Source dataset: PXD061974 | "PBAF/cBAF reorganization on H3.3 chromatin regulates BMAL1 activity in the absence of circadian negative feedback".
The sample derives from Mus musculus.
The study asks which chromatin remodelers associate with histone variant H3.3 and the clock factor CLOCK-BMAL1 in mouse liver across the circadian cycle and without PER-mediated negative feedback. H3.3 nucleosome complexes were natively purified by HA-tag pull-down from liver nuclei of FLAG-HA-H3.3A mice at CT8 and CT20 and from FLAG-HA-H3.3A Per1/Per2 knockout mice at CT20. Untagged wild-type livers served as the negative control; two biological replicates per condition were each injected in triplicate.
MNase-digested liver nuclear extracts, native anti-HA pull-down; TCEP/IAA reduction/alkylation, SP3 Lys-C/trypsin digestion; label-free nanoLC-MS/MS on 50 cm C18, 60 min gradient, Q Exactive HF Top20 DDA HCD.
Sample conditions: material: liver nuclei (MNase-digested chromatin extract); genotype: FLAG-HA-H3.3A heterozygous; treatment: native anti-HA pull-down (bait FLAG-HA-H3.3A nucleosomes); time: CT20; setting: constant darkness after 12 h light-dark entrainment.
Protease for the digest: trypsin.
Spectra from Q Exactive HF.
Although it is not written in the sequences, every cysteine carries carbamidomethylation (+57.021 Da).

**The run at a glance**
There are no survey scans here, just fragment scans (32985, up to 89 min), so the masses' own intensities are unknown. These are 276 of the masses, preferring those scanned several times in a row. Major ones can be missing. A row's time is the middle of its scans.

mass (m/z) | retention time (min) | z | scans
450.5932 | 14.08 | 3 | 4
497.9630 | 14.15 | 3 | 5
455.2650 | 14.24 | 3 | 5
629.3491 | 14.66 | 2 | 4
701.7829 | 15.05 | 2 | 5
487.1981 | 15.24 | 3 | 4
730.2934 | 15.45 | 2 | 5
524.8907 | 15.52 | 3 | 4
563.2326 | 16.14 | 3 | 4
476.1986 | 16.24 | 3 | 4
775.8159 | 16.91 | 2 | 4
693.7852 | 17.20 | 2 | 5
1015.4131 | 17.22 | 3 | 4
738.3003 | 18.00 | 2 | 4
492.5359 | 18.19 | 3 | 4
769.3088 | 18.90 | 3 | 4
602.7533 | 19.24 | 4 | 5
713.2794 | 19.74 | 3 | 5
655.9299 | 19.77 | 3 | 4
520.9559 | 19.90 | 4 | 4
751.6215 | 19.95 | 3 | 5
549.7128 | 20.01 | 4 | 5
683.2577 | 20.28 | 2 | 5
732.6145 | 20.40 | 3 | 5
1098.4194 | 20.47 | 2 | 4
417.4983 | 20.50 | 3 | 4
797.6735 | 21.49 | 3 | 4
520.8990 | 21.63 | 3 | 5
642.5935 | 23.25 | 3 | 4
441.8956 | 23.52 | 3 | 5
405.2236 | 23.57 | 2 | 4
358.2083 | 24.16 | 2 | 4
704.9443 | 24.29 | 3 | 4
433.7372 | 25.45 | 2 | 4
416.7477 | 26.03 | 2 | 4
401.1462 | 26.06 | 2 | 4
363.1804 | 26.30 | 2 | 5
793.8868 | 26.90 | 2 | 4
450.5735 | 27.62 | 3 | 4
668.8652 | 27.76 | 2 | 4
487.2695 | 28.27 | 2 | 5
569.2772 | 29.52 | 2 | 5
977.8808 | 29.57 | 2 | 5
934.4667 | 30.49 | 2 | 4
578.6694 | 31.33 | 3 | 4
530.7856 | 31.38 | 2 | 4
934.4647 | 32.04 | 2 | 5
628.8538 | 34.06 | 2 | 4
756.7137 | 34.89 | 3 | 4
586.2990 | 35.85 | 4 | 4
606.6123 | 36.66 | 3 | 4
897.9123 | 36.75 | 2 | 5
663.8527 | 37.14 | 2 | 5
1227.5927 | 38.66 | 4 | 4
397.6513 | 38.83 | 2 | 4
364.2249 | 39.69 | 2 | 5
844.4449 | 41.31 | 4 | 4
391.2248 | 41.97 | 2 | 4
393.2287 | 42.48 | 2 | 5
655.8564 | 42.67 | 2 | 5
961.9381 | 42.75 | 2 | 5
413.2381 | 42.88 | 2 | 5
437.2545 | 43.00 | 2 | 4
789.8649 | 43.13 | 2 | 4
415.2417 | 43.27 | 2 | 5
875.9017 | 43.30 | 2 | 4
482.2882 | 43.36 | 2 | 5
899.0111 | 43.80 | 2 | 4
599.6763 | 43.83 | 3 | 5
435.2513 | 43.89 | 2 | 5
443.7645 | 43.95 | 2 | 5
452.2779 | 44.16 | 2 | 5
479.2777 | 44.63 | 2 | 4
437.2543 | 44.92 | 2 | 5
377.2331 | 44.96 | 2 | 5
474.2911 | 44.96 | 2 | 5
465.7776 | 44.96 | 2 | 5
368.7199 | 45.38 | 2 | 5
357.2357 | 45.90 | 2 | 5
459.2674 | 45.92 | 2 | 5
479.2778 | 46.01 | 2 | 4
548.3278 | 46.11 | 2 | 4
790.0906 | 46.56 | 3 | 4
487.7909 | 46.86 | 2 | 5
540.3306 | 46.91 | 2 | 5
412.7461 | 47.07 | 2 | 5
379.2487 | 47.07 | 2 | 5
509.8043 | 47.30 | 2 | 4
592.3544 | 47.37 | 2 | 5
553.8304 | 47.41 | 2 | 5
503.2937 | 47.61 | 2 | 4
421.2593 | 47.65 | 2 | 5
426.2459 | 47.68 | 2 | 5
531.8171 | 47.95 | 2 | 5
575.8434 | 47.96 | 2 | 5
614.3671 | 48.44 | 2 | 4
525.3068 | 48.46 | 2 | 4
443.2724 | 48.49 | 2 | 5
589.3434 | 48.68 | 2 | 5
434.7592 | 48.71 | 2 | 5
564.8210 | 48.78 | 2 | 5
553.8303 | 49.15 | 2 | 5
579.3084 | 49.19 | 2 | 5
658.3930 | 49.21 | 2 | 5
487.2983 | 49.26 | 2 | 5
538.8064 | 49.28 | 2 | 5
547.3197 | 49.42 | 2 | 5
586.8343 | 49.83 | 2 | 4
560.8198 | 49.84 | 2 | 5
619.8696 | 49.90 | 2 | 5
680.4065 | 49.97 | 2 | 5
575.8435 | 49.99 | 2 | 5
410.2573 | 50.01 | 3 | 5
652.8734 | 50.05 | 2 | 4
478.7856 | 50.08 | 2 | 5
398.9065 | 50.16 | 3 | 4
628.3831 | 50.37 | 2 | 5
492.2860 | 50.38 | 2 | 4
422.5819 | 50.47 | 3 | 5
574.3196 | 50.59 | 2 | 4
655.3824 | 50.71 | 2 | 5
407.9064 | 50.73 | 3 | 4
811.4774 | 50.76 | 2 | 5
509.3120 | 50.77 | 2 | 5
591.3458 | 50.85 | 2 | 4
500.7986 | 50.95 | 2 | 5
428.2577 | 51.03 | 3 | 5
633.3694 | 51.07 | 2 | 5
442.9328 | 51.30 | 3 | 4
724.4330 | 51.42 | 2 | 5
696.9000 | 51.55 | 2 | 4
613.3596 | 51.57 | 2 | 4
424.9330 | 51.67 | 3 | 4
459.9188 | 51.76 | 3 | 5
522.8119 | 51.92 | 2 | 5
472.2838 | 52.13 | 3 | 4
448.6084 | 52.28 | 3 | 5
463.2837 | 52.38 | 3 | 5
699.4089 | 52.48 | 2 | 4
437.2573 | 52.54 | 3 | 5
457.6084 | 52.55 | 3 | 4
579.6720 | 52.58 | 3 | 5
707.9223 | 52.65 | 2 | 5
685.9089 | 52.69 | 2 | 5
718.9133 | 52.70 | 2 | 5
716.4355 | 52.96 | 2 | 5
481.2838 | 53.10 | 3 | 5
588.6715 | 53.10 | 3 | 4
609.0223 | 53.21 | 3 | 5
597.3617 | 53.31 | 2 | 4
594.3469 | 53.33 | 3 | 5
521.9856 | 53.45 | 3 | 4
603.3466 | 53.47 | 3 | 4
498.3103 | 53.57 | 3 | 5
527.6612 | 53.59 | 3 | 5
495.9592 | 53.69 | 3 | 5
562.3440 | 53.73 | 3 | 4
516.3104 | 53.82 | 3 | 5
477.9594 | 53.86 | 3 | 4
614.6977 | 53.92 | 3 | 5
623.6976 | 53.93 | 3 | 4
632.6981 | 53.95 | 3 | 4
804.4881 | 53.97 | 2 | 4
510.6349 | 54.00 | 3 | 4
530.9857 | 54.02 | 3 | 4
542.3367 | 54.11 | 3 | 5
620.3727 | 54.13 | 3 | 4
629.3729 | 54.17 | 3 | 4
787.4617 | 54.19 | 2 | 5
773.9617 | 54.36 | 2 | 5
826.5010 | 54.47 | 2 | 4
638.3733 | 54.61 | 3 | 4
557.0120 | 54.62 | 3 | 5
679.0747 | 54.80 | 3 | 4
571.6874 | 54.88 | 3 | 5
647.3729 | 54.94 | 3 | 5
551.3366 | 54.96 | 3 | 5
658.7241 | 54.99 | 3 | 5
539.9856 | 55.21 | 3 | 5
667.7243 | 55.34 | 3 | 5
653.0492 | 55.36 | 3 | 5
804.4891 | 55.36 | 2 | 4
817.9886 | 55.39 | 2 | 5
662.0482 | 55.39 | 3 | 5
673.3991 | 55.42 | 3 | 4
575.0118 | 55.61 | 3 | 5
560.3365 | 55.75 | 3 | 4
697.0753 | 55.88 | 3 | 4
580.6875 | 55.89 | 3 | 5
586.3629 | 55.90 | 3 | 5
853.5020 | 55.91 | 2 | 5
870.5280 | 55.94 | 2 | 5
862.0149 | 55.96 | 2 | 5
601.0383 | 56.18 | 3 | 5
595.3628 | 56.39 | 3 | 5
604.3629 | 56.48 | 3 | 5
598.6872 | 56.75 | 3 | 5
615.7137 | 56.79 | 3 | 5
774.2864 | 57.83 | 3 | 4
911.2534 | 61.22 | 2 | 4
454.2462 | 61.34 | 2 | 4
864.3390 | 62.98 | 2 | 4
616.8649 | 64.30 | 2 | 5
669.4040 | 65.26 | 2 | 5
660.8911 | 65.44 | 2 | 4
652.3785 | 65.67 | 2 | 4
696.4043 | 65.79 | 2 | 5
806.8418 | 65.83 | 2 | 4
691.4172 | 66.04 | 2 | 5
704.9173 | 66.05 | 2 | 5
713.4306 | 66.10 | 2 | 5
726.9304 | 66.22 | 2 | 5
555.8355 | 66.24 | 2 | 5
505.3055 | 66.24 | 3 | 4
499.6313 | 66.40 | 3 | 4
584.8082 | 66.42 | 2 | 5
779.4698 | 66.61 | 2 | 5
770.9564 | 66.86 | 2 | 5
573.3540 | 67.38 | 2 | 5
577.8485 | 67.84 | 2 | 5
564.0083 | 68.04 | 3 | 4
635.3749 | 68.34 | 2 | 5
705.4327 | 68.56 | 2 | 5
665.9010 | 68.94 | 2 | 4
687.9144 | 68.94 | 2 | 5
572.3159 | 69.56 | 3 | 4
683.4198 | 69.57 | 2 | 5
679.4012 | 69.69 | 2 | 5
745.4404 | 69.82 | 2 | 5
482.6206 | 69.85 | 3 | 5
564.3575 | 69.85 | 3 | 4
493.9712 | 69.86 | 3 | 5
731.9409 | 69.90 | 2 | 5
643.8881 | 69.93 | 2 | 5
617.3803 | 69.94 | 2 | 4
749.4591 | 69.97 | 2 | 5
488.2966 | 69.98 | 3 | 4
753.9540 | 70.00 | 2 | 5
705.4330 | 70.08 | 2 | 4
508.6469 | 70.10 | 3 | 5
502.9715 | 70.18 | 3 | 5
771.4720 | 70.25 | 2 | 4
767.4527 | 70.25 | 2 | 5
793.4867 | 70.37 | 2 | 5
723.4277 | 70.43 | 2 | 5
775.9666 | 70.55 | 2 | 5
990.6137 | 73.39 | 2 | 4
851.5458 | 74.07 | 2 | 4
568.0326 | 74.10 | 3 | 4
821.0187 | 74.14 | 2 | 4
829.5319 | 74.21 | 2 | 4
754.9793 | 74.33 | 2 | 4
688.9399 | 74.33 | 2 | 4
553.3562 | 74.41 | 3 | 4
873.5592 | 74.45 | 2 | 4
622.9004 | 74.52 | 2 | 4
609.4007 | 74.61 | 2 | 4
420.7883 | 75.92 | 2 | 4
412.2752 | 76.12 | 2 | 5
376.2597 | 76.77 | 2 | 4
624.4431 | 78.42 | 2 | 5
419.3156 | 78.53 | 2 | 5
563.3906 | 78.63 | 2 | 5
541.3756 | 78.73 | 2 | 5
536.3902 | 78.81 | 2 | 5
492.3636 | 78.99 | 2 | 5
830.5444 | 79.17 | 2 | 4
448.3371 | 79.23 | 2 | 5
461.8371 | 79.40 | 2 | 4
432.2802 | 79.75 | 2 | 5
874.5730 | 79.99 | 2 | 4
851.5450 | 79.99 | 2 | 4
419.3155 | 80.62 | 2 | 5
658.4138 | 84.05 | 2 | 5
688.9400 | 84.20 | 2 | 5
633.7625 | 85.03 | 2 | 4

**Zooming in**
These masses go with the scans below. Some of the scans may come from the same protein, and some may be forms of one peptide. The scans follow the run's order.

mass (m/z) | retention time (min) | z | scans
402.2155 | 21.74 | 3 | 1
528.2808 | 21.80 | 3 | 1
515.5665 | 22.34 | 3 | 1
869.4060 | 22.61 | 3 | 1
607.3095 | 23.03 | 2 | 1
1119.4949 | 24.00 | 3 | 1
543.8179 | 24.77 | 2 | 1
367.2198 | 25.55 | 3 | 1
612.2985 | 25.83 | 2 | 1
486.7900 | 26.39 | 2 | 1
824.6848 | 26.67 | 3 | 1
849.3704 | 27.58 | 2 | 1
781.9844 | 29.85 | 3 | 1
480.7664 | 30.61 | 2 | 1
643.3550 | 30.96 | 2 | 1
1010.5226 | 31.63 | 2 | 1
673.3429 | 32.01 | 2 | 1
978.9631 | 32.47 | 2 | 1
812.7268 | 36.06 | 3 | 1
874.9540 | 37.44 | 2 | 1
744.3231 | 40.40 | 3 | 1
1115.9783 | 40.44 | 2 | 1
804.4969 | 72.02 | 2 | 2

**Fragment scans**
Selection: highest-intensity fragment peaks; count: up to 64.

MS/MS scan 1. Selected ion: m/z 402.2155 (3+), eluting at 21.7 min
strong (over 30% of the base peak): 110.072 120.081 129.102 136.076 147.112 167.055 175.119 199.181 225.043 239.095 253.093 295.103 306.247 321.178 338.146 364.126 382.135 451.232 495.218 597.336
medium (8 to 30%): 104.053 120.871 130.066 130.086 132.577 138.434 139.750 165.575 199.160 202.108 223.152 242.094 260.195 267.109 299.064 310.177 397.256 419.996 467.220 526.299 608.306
Peptide candidates:
1) HDELLAEHIK | 99%
Protein: Integrator complex subunit 3 (Ints3, Q7TPD0)
Explained peaks:
147.112  y1
260.195  y2
397.256  y3
526.299  y4
597.336  y5
253.093  b2
382.135  b3
495.218  b4
608.306  b5
129.102  y1-H2O
130.086  y1-NH3
364.126  b3-H2O
338.146  int AEH
451.232  int LAEH
110.072  Imm-H

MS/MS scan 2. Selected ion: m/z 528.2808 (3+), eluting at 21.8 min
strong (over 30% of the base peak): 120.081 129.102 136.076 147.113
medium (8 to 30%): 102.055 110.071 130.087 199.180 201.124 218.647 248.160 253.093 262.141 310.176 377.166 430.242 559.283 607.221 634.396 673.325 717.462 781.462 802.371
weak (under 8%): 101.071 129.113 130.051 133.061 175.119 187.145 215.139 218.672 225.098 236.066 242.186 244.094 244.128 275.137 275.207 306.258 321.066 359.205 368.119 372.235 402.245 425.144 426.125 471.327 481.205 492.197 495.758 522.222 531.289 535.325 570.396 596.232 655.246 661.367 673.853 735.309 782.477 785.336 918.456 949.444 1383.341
Peptide candidates:
1) RTTAENEFVM[Oxidation]LKK | 99%
Protein: Keratin, type II cytoskeletal 5 (KRT5, P13647, Homo sapiens) (or a close relative), a common contaminant
Explained peaks:
147.113  y1
275.207  y2
535.325  y4
634.396  y5
781.462  y6
359.205  b3
430.242  b4
559.283  b5
673.325  b6
802.371  b7
949.444  b8
129.102  y1-H2O
130.087  y1-NH3
471.327  y4-CH4SO
570.396  y5-CH4SO
717.462  y6-CH4SO
785.336  b7-NH3
129.113  a1
402.245  a4
531.289  a5
102.055  Imm-E
120.081  Imm-F

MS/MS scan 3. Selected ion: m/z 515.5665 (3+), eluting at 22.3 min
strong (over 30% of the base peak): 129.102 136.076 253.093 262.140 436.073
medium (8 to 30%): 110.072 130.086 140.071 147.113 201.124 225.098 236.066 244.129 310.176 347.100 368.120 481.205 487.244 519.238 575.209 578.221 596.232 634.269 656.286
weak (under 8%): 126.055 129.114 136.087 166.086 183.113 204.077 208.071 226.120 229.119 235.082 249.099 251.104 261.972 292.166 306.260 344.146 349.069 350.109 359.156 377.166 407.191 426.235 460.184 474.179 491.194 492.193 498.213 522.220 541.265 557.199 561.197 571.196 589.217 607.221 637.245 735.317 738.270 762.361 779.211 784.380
Peptide candidates: unassigned

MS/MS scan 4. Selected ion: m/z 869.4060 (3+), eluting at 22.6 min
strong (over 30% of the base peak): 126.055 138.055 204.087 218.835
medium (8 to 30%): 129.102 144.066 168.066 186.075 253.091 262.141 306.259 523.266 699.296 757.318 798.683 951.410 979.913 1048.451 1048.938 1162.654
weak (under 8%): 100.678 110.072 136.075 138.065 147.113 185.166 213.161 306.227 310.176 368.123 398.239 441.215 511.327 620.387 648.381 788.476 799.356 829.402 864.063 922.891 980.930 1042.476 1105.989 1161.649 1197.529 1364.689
Peptide candidates:
1) VLGQLHGGPSSCSATGTN[Deamidated]RSDQYGR | 85%
2) anything else | 15%
Protein: Protease 1 (P15636, Achromobacter lyticus), a common contaminant
Explained peaks:
523.266  y4
441.215  y7²⁺
922.891  y17²⁺
951.410  y18²⁺
979.913  y19²⁺
1048.451  y20²⁺
1197.529  y23²⁺
798.683  y23³⁺
213.161  b2
398.239  b4
511.327  b5
648.381  b6
1042.476  b21²⁺
185.166  a2
620.387  a6
110.072  Imm-H
136.075  Imm-Y

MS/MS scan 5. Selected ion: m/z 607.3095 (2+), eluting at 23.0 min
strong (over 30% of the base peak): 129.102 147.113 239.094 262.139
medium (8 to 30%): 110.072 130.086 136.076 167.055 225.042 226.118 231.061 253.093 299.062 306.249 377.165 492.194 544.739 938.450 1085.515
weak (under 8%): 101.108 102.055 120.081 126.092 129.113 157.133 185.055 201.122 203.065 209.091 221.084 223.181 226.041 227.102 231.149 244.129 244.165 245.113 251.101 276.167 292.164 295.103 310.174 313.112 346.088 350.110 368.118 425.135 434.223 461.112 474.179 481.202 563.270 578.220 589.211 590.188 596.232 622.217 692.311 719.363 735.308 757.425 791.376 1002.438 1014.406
Peptide candidates:
1) KFFVEESAEK | 99%
Protein: RE1-silencing transcription factor (Rest, Q8VIG1)
Explained peaks:
147.113  y1
434.223  y4
563.270  y5
692.311  y6
791.376  y7
1085.515  y9
276.167  b2
938.450  b8
129.102  y1-H2O
130.086  y1-NH3
101.108  a1
102.055  Imm-E
120.081  Imm-F

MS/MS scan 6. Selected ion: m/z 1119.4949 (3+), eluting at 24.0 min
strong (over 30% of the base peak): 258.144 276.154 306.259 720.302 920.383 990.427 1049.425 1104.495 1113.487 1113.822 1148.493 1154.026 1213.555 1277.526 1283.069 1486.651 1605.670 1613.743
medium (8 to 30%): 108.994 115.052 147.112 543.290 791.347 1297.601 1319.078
Peptide candidates:
1) VAQREEELEETGNQHNDVEVEEAGEEEEK selected as M+1 | 90%
Protein: Pinin (Pnn, O35691)
Explained peaks:
147.112  y1
276.154  y2
720.302  y6
791.347  y7
920.383  y8
1049.425  y9
1148.493  y10
1277.526  y11
1605.670  y14
1213.555  b10
1613.743  b14
990.427  b17²⁺
1104.495  b19²⁺
1154.026  b20²⁺
1283.069  b22²⁺
258.144  y2-H2O
1297.601  b11-NH3
1113.487  precursor-NH3³⁺
1113.822  precursor-NH3³⁺ 13C

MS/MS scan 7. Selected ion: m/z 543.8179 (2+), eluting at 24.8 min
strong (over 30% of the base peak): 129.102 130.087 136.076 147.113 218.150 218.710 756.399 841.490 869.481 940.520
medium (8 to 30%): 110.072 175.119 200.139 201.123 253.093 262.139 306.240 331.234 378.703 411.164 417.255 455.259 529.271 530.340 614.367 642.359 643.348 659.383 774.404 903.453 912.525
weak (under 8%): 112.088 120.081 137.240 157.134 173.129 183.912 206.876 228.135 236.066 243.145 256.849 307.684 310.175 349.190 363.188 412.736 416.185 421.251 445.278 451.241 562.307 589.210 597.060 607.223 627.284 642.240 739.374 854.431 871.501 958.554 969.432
Peptide candidates:
1) SGRDLINLAK | 99%
Protein: rRNA 2'-O-methyltransferase fibrillarin (Fbl, P35550)
Explained peaks:
147.113  y1
218.150  y2
331.234  y3
445.278  y4
416.185  b4
529.271  b5
642.359  b6
756.399  b7
378.703  b7²⁺
869.481  b8
940.520  b9
129.102  y1-H2O
130.087  y1-NH3
200.139  y2-H2O
201.123  y2-NH3
739.374  b7-NH3
841.490  a8
912.525  a9
228.135  int IN
112.088  Imm-R-NH3

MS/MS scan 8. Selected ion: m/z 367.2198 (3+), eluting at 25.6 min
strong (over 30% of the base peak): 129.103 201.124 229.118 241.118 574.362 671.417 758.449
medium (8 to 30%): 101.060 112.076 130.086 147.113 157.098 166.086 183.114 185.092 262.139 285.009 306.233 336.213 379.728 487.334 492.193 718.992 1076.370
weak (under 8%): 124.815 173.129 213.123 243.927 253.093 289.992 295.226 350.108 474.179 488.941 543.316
Peptide candidates:
1) IDISPSALRK | 99%
Protein: Bcl-2-associated transcription factor 1 (Bclaf1, Q8K019)
Explained peaks:
147.113  y1
487.334  y4
574.362  y5
671.417  y6
336.213  y6²⁺
758.449  y7
379.728  y7²⁺
229.118  b2
129.103  y1-H2O
130.086  y1-NH3
201.124  a2
157.098  int SP-CO
185.092  int SP

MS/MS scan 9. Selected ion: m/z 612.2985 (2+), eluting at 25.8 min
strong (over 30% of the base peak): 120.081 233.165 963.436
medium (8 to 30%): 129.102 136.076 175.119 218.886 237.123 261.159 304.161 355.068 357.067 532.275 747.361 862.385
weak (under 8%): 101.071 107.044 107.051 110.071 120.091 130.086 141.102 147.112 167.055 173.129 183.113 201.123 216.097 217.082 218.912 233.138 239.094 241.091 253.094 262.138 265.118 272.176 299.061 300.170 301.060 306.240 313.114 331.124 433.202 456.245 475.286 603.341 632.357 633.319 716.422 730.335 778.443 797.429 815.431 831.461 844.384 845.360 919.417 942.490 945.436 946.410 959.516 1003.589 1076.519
Peptide candidates:
1) FITDNTVEER | 99%
Protein: SWI/SNF-related matrix-associated actin-dependent regulator of chromatin subfamily A member 5 (Smarca5, Q91ZW3)
Explained peaks:
175.119  y1
304.161  y2
433.202  y3
532.275  y4
633.319  y5
747.361  y6
862.385  y7
963.436  y8
1076.519  y9
261.159  b2
730.335  y6-NH3
844.384  y7-H2O
845.360  y7-NH3
946.410  y8-NH3
233.165  a2
173.129  int TV-CO
183.113  int TV-H2O
201.123  int TV
216.097  int NT
217.082  int TD
313.114  int TDN-H2O
331.124  int TDN
120.081  Imm-F

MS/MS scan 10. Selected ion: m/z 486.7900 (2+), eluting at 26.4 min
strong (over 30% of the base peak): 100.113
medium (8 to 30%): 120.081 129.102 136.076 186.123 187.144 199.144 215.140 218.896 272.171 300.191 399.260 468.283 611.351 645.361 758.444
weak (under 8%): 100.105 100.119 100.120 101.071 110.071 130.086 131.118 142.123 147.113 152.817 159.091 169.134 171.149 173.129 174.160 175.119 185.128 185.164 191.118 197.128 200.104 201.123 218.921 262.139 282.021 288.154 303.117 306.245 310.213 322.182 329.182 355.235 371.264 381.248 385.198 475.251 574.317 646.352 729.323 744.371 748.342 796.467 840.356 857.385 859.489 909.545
Peptide candidates:
1) LTLAVEQAK | 99%
Protein: Actin-related protein 5 (Actr5, Q80US4)
Explained peaks:
147.113  y1
475.251  y4
574.317  y5
645.361  y6
758.444  y7
859.489  y8
215.140  b2
399.260  b4
129.102  y1-H2O
130.086  y1-NH3
201.123  y2-NH3
329.182  y3-NH3
197.128  b2-H2O
310.213  b3-H2O
381.248  b4-H2O
187.144  a2
371.264  a4
101.071  Imm-Q

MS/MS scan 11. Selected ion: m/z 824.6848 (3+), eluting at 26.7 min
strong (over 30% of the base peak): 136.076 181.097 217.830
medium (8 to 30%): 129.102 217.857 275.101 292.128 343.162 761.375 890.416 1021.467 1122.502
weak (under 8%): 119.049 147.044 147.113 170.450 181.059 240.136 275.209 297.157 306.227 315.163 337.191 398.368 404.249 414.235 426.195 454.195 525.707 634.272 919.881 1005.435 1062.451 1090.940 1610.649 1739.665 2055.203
Peptide candidates:
1) YQGDGIVEDDEETMENNEEKK | 99%
Protein: Bcl-2-associated transcription factor 1 (Bclaf1, Q8K019)
Explained peaks:
147.113  y1
275.209  y2
404.249  y3
761.375  y6
890.416  y7
1021.467  y8
1122.502  y9
1610.649  y13
1739.665  y14
919.881  y15²⁺
1062.451  y18²⁺
1090.940  y19²⁺
292.128  b2
634.272  b6
129.102  y1-H2O
315.163  y5-H2O²⁺
275.101  b2-NH3
343.162  int GDGI
136.076  Imm-Y

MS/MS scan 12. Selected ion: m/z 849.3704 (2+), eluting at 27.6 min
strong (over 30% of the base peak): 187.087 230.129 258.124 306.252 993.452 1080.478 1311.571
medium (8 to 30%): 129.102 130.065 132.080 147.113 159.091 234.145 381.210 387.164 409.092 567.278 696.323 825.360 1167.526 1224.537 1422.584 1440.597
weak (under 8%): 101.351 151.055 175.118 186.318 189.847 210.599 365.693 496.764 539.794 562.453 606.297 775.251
Peptide candidates:
1) AWESGSSPAEEGEFSK | 99%
Protein: RE1-silencing transcription factor (Rest, Q8VIG1)
Explained peaks:
147.113  y1
234.145  y2
381.210  y3
567.278  y5
696.323  y6
825.360  y7
993.452  y9
1080.478  y10
1167.526  y11
1224.537  y12
1311.571  y13
1440.597  y14
258.124  b2
387.164  b3
129.102  y1-H2O
1422.584  y14-H2O
230.129  a2
159.091  Imm-W

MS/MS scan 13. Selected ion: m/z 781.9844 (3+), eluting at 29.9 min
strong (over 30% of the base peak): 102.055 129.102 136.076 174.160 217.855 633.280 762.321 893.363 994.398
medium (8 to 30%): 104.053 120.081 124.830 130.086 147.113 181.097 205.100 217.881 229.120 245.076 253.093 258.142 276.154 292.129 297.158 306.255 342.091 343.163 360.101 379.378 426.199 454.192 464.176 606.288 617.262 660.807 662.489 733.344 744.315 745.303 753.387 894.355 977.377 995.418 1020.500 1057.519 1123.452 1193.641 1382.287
Compared with scan 11, this peptide measures about 128.10 Da lighter. Recurring here: that scan's b2 and y1. Shifted by that mass: that scan's y3 to 276.154 (y2 here), y6 to 633.280 (y5 here), y7 to 762.321 (y6 here), y8 to 893.363 (y7 here), y9 to 994.398 (y8 here).
Peptide candidates:
1) YQGDGIVEDDEETMENNEEK | 99%
Protein: Bcl-2-associated transcription factor 1 (Bclaf1, Q8K019)
Explained peaks:
147.113  y1
276.154  y2
633.280  y5
762.321  y6
893.363  y7
994.398  y8
1123.452  y9
292.129  b2
464.176  b4
733.344  b7
129.102  y1-H2O
130.086  y1-NH3
258.142  y2-H2O
744.315  y6-H2O
745.303  y6-NH3
977.377  y8-NH3
617.262  b6-NH3
342.091  int EDD-H2O
343.163  int GDGI
360.101  int EDD
102.055  Imm-E
104.053  Imm-M
136.076  Imm-Y

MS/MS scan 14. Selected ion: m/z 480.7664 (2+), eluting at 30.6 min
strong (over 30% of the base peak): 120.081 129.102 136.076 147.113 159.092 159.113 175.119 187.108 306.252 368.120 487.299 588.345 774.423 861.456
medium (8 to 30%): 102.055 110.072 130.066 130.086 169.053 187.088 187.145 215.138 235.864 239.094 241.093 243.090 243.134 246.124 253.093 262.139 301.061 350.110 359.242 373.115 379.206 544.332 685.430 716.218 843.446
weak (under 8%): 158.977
Peptide candidates:
1) VSWTQALR | 99%
Protein: Nuclear respiratory factor 1 (Nrf1, Q9WU00)
Explained peaks:
175.119  y1
359.242  y3
487.299  y4
588.345  y5
774.423  y6
861.456  y7
187.108  b2
379.206  y6-NH3²⁺
843.446  y7-H2O
159.113  a2
159.092  Imm-W

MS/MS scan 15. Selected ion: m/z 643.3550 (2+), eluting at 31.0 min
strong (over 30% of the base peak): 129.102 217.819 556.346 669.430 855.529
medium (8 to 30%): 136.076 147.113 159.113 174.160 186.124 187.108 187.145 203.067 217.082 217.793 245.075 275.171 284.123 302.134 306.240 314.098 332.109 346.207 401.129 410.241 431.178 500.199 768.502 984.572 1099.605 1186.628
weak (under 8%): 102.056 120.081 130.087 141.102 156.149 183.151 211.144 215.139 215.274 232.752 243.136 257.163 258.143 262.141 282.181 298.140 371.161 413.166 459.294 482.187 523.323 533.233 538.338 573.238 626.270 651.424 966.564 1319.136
Peptide candidates:
1) VSDESVLPLAQK | 99%
Protein: Apoptotic chromatin condensation inducer in the nucleus (Acin1, Q9JIX8)
Explained peaks:
147.113  y1
275.171  y2
346.207  y3
459.294  y4
556.346  y5
669.430  y6
768.502  y7
855.529  y8
984.572  y9
1099.605  y10
1186.628  y11
187.108  b2
302.134  b3
431.178  b4
129.102  y1-H2O
130.087  y1-NH3
257.163  y2-H2O
258.143  y2-NH3
966.564  y9-H2O
284.123  b3-H2O
413.166  b4-H2O
500.199  b5-H2O
159.113  a2
183.151  int LP-CO
203.067  int SD
211.144  int LP
217.082  int ES
245.075  int DE
282.181  int PLA
314.098  int SDE-H2O
332.109  int SDE
410.241  int PLAQ
102.056  Imm-E

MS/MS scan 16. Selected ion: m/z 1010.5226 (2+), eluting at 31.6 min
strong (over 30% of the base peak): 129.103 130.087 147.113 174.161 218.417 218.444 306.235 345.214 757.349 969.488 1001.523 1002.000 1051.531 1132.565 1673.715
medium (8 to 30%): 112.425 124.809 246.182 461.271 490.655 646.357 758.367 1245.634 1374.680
Peptide candidates:
1) ERVEAGDVIYIEANSGAVK | 90%
Protein: RuvB-like 1 (Ruvbl1, P60122)
Explained peaks:
147.113  y1
246.182  y2
461.271  y5
646.357  y7
1051.531  y10
757.349  b7
969.488  b9
1132.565  b10
1245.634  b11
1374.680  b12
129.103  y1-H2O
130.087  y1-NH3
758.367  y8-NH3
1001.523  precursor-H2O²⁺
1002.000  precursor-NH3²⁺

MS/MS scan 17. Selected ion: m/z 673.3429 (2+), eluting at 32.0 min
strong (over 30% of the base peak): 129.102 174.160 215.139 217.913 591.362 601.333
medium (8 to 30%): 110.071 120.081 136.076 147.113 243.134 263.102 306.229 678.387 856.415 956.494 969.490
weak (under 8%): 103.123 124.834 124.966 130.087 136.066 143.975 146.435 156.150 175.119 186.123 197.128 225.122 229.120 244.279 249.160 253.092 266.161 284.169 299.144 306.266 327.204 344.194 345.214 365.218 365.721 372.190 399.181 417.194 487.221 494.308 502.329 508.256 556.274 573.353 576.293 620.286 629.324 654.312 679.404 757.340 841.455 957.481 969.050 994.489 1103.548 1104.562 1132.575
Peptide candidates:
1) ELFDYSPPLHK | 99%
Protein: Bcl-2-associated transcription factor 1 (Bclaf1, Q8K019)
Explained peaks:
147.113  y1
284.169  y2
494.308  y4
591.362  y5
678.387  y6
841.455  y7
956.494  y8
1103.548  y9
243.134  b2
129.102  y1-H2O
130.087  y1-NH3
266.161  y2-H2O
225.122  b2-H2O
372.190  b3-H2O
487.221  b4-H2O
215.139  a2
110.071  Imm-H
120.081  Imm-F
136.076  Imm-Y

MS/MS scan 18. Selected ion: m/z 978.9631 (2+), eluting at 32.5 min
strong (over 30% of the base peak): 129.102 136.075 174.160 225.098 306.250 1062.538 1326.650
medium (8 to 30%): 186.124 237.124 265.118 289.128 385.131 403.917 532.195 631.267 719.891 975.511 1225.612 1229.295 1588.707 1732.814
Peptide candidates:
1) SHCFVTYSTVEEAVATR | 90%
Protein: Apoptotic chromatin condensation inducer in the nucleus (Acin1, Q9JIX8)
Explained peaks:
975.511  y9
1062.538  y10
1225.612  y11
1326.650  y12
1732.814  y15
225.098  b2
385.131  b3
532.195  b4
631.267  b5
237.124  int TY-CO
265.118  int TY
136.075  Imm-Y

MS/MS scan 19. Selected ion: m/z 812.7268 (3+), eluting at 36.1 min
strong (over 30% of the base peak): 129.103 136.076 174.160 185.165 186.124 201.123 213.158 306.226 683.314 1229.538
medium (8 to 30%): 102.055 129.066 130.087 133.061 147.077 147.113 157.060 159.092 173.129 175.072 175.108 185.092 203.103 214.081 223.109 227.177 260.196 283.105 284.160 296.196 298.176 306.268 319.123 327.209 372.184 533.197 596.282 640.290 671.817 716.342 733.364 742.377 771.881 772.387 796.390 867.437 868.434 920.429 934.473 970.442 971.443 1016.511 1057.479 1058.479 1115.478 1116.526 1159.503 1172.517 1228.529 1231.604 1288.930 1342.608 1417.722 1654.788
Peptide candidates:
1) TTAENEFVM[Oxidation]LKKDVDAAYMNK selected as M+2 | 35%
2) TTAENEFVMLKKDVDAAYM[Oxidation]NK selected as M+2 | 15%
3) anything else | 50%
These differ only in where the modification sits.
Protein: Keratin, type II cytoskeletal 5 (KRT5, P13647, Homo sapiens) (or a close relative), a common contaminant, if the peptide is right
Explained peaks under the best match:
147.113  y1
771.881  y13²⁺
1016.511  y17²⁺
1116.526  y19²⁺
203.103  b2
129.103  y1-H2O
130.087  y1-NH3
185.092  b2-H2O
175.108  a2
102.055  Imm-E
136.076  Imm-Y
772.387  y13²⁺ 13C

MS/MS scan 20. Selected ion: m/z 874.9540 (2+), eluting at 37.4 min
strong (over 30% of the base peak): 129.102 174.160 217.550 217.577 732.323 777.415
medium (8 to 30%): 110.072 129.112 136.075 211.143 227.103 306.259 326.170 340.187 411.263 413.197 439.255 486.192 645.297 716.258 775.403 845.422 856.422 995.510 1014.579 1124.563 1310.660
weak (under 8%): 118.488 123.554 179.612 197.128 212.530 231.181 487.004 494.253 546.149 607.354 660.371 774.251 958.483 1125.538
Peptide candidates:
1) LPEVSVEPVLTVHSEN | 90%
Protein: Pinin (Pnn, O35691)
Explained peaks:
486.192  y4
995.510  y9
1124.563  y10
1310.660  y12
211.143  b2
340.187  b3
439.255  b4
607.354  b6-H2O
110.072  Imm-H

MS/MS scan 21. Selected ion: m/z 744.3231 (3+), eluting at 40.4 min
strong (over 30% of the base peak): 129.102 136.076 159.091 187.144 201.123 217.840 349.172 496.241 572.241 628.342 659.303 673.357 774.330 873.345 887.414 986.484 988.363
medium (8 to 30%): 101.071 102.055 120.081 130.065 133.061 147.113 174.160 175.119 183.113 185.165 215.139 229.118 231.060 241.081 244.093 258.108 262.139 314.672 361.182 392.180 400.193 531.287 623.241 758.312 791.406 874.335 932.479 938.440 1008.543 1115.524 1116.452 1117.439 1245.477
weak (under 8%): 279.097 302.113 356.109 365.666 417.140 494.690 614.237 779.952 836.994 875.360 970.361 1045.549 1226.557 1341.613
Peptide candidates:
1) GRADGDWDDQEVLDYFSDK | 99%
Protein: Bcl-2-associated transcription factor 1 (Bclaf1, Q8K019)
Explained peaks:
147.113  y1
262.139  y2
349.172  y3
496.241  y4
659.303  y5
774.330  y6
887.414  y7
986.484  y8
1115.524  y9
400.193  b4
572.241  b6
873.345  b8
494.690  b9²⁺
1245.477  b11
623.241  b11²⁺
129.102  y1-H2O
1226.557  y10-NH3
970.361  b9-H2O
614.237  b11-H2O²⁺
231.060  int DD
244.093  int DQ
258.108  int QE
279.097  int DY
302.113  int DW
417.140  int DWD
101.071  Imm-Q
102.055  Imm-E
120.081  Imm-F
136.076  Imm-Y
159.091  Imm-W
Looks chimeric with: DLYANTVLSGGTTM[Oxidation]YPGIADR, 3+, precursor 744.36. Ions: y1 175.119, b2 229.118, y3 361.182, b3 392.180, y5 531.287, y6 628.342, y7 791.406, y8 938.440, y13 1341.613

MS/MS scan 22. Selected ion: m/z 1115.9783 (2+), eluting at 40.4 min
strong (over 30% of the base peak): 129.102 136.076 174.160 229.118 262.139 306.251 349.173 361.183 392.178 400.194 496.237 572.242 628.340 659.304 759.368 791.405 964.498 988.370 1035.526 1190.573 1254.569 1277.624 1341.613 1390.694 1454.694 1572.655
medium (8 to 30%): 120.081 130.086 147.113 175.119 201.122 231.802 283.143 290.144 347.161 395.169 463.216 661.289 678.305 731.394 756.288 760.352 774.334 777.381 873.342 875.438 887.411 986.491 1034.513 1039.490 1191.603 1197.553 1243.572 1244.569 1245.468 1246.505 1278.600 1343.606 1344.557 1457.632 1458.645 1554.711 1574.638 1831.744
Same neutral mass as scan 21, at another charge and at about the same time. Recurring here: that scan's y1, y2, y3, y4, y5, y6, y7 and y8.
Peptide candidates:
1) GRADGDWDDQEVLDYFSDK | 99%
Protein: Bcl-2-associated transcription factor 1 (Bclaf1, Q8K019)
Explained peaks:
147.113  y1
262.139  y2
349.173  y3
496.237  y4
659.304  y5
774.334  y6
887.411  y7
986.491  y8
1243.572  y10
1831.744  y15
400.194  b4
572.242  b6
873.342  b8
988.370  b9
1245.468  b11
1344.557  b12
1457.632  b13
1572.655  b14
129.102  y1-H2O
130.086  y1-NH3
392.178  int LDY
120.081  Imm-F
136.076  Imm-Y
1244.569  y10 13C
1458.645  b13 13C

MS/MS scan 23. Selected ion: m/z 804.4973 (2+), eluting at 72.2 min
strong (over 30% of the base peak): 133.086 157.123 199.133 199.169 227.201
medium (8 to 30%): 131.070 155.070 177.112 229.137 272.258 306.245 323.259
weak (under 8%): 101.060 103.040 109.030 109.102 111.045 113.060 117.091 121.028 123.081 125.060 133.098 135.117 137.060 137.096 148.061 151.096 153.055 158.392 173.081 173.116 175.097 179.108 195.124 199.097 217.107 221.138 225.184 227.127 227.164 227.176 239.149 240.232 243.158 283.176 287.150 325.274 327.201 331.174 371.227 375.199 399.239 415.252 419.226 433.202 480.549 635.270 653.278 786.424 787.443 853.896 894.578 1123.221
Peptide candidates: unidentified

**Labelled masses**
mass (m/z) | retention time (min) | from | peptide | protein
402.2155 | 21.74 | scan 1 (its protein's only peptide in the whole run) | HDELLAEHIK | Ints3 (rests on one peptide)
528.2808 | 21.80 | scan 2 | RTTAENEFVM[Oxidation]LKK | KRT5 of Homo sapiens (or a close relative), a contaminant
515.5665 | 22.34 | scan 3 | unassigned | -
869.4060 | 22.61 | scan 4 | VLGQLHGGPSSCSATGTN[Deamidated]RSDQYGR | Protease 1 (P15636) of Achromobacter lyticus, a contaminant
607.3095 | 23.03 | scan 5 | KFFVEESAEK | Rest
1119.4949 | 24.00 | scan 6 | VAQREEELEETGNQHNDVEVEEAGEEEEK selected as M+1 | Pnn
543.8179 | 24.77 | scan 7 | SGRDLINLAK | Fbl
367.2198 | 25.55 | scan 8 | IDISPSALRK | Bclaf1
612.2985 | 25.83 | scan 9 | FITDNTVEER | Smarca5
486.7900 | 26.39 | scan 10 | LTLAVEQAK | Actr5
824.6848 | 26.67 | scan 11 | YQGDGIVEDDEETMENNEEKK | Bclaf1
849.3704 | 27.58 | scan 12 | AWESGSSPAEEGEFSK | Rest
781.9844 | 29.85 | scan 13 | YQGDGIVEDDEETMENNEEK | Bclaf1
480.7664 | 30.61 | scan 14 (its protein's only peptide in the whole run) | VSWTQALR | Nrf1 (rests on one peptide)
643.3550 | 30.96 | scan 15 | VSDESVLPLAQK | Acin1
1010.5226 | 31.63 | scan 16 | ERVEAGDVIYIEANSGAVK | Ruvbl1
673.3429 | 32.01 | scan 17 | ELFDYSPPLHK | Bclaf1
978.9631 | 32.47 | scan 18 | SHCFVTYSTVEEAVATR | Acin1
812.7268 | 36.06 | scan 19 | TTAENEFVM[Oxidation]LKKDVDAAYMNK selected as M+2 (only a guess) | KRT5 of Homo sapiens (or a close relative), a contaminant, if the peptide is right
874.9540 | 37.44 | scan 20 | LPEVSVEPVLTVHSEN | Pnn
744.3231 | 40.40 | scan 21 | GRADGDWDDQEVLDYFSDK | Bclaf1
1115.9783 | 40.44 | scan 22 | GRADGDWDDQEVLDYFSDK | Bclaf1
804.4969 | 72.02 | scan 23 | unassigned | -

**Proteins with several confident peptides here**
- Scans 5 and 12: 2 peptides of RE1-silencing transcription factor (Rest, Q8VIG1). These scans cover residues 180-189 and 193-208 of its 1082 residues.
- Scans 6 and 20: 2 peptides of Pinin (Pnn, O35691). These scans cover residues 311-339 and 545-560 of its 725 residues.
- Scans 8, 11, 13, 17, 21 and 22: 5 peptides of Bcl-2-associated transcription factor 1 (Bclaf1, Q8K019). These scans cover residues 367-385, 505-515, 653-662 and 891-911 of its 919 residues.
- Scans 15 and 18: 2 peptides of Apoptotic chromatin condensation inducer in the nucleus (Acin1, Q9JIX8). These scans cover residues 496-507 and 1049-1065 of its 1338 residues.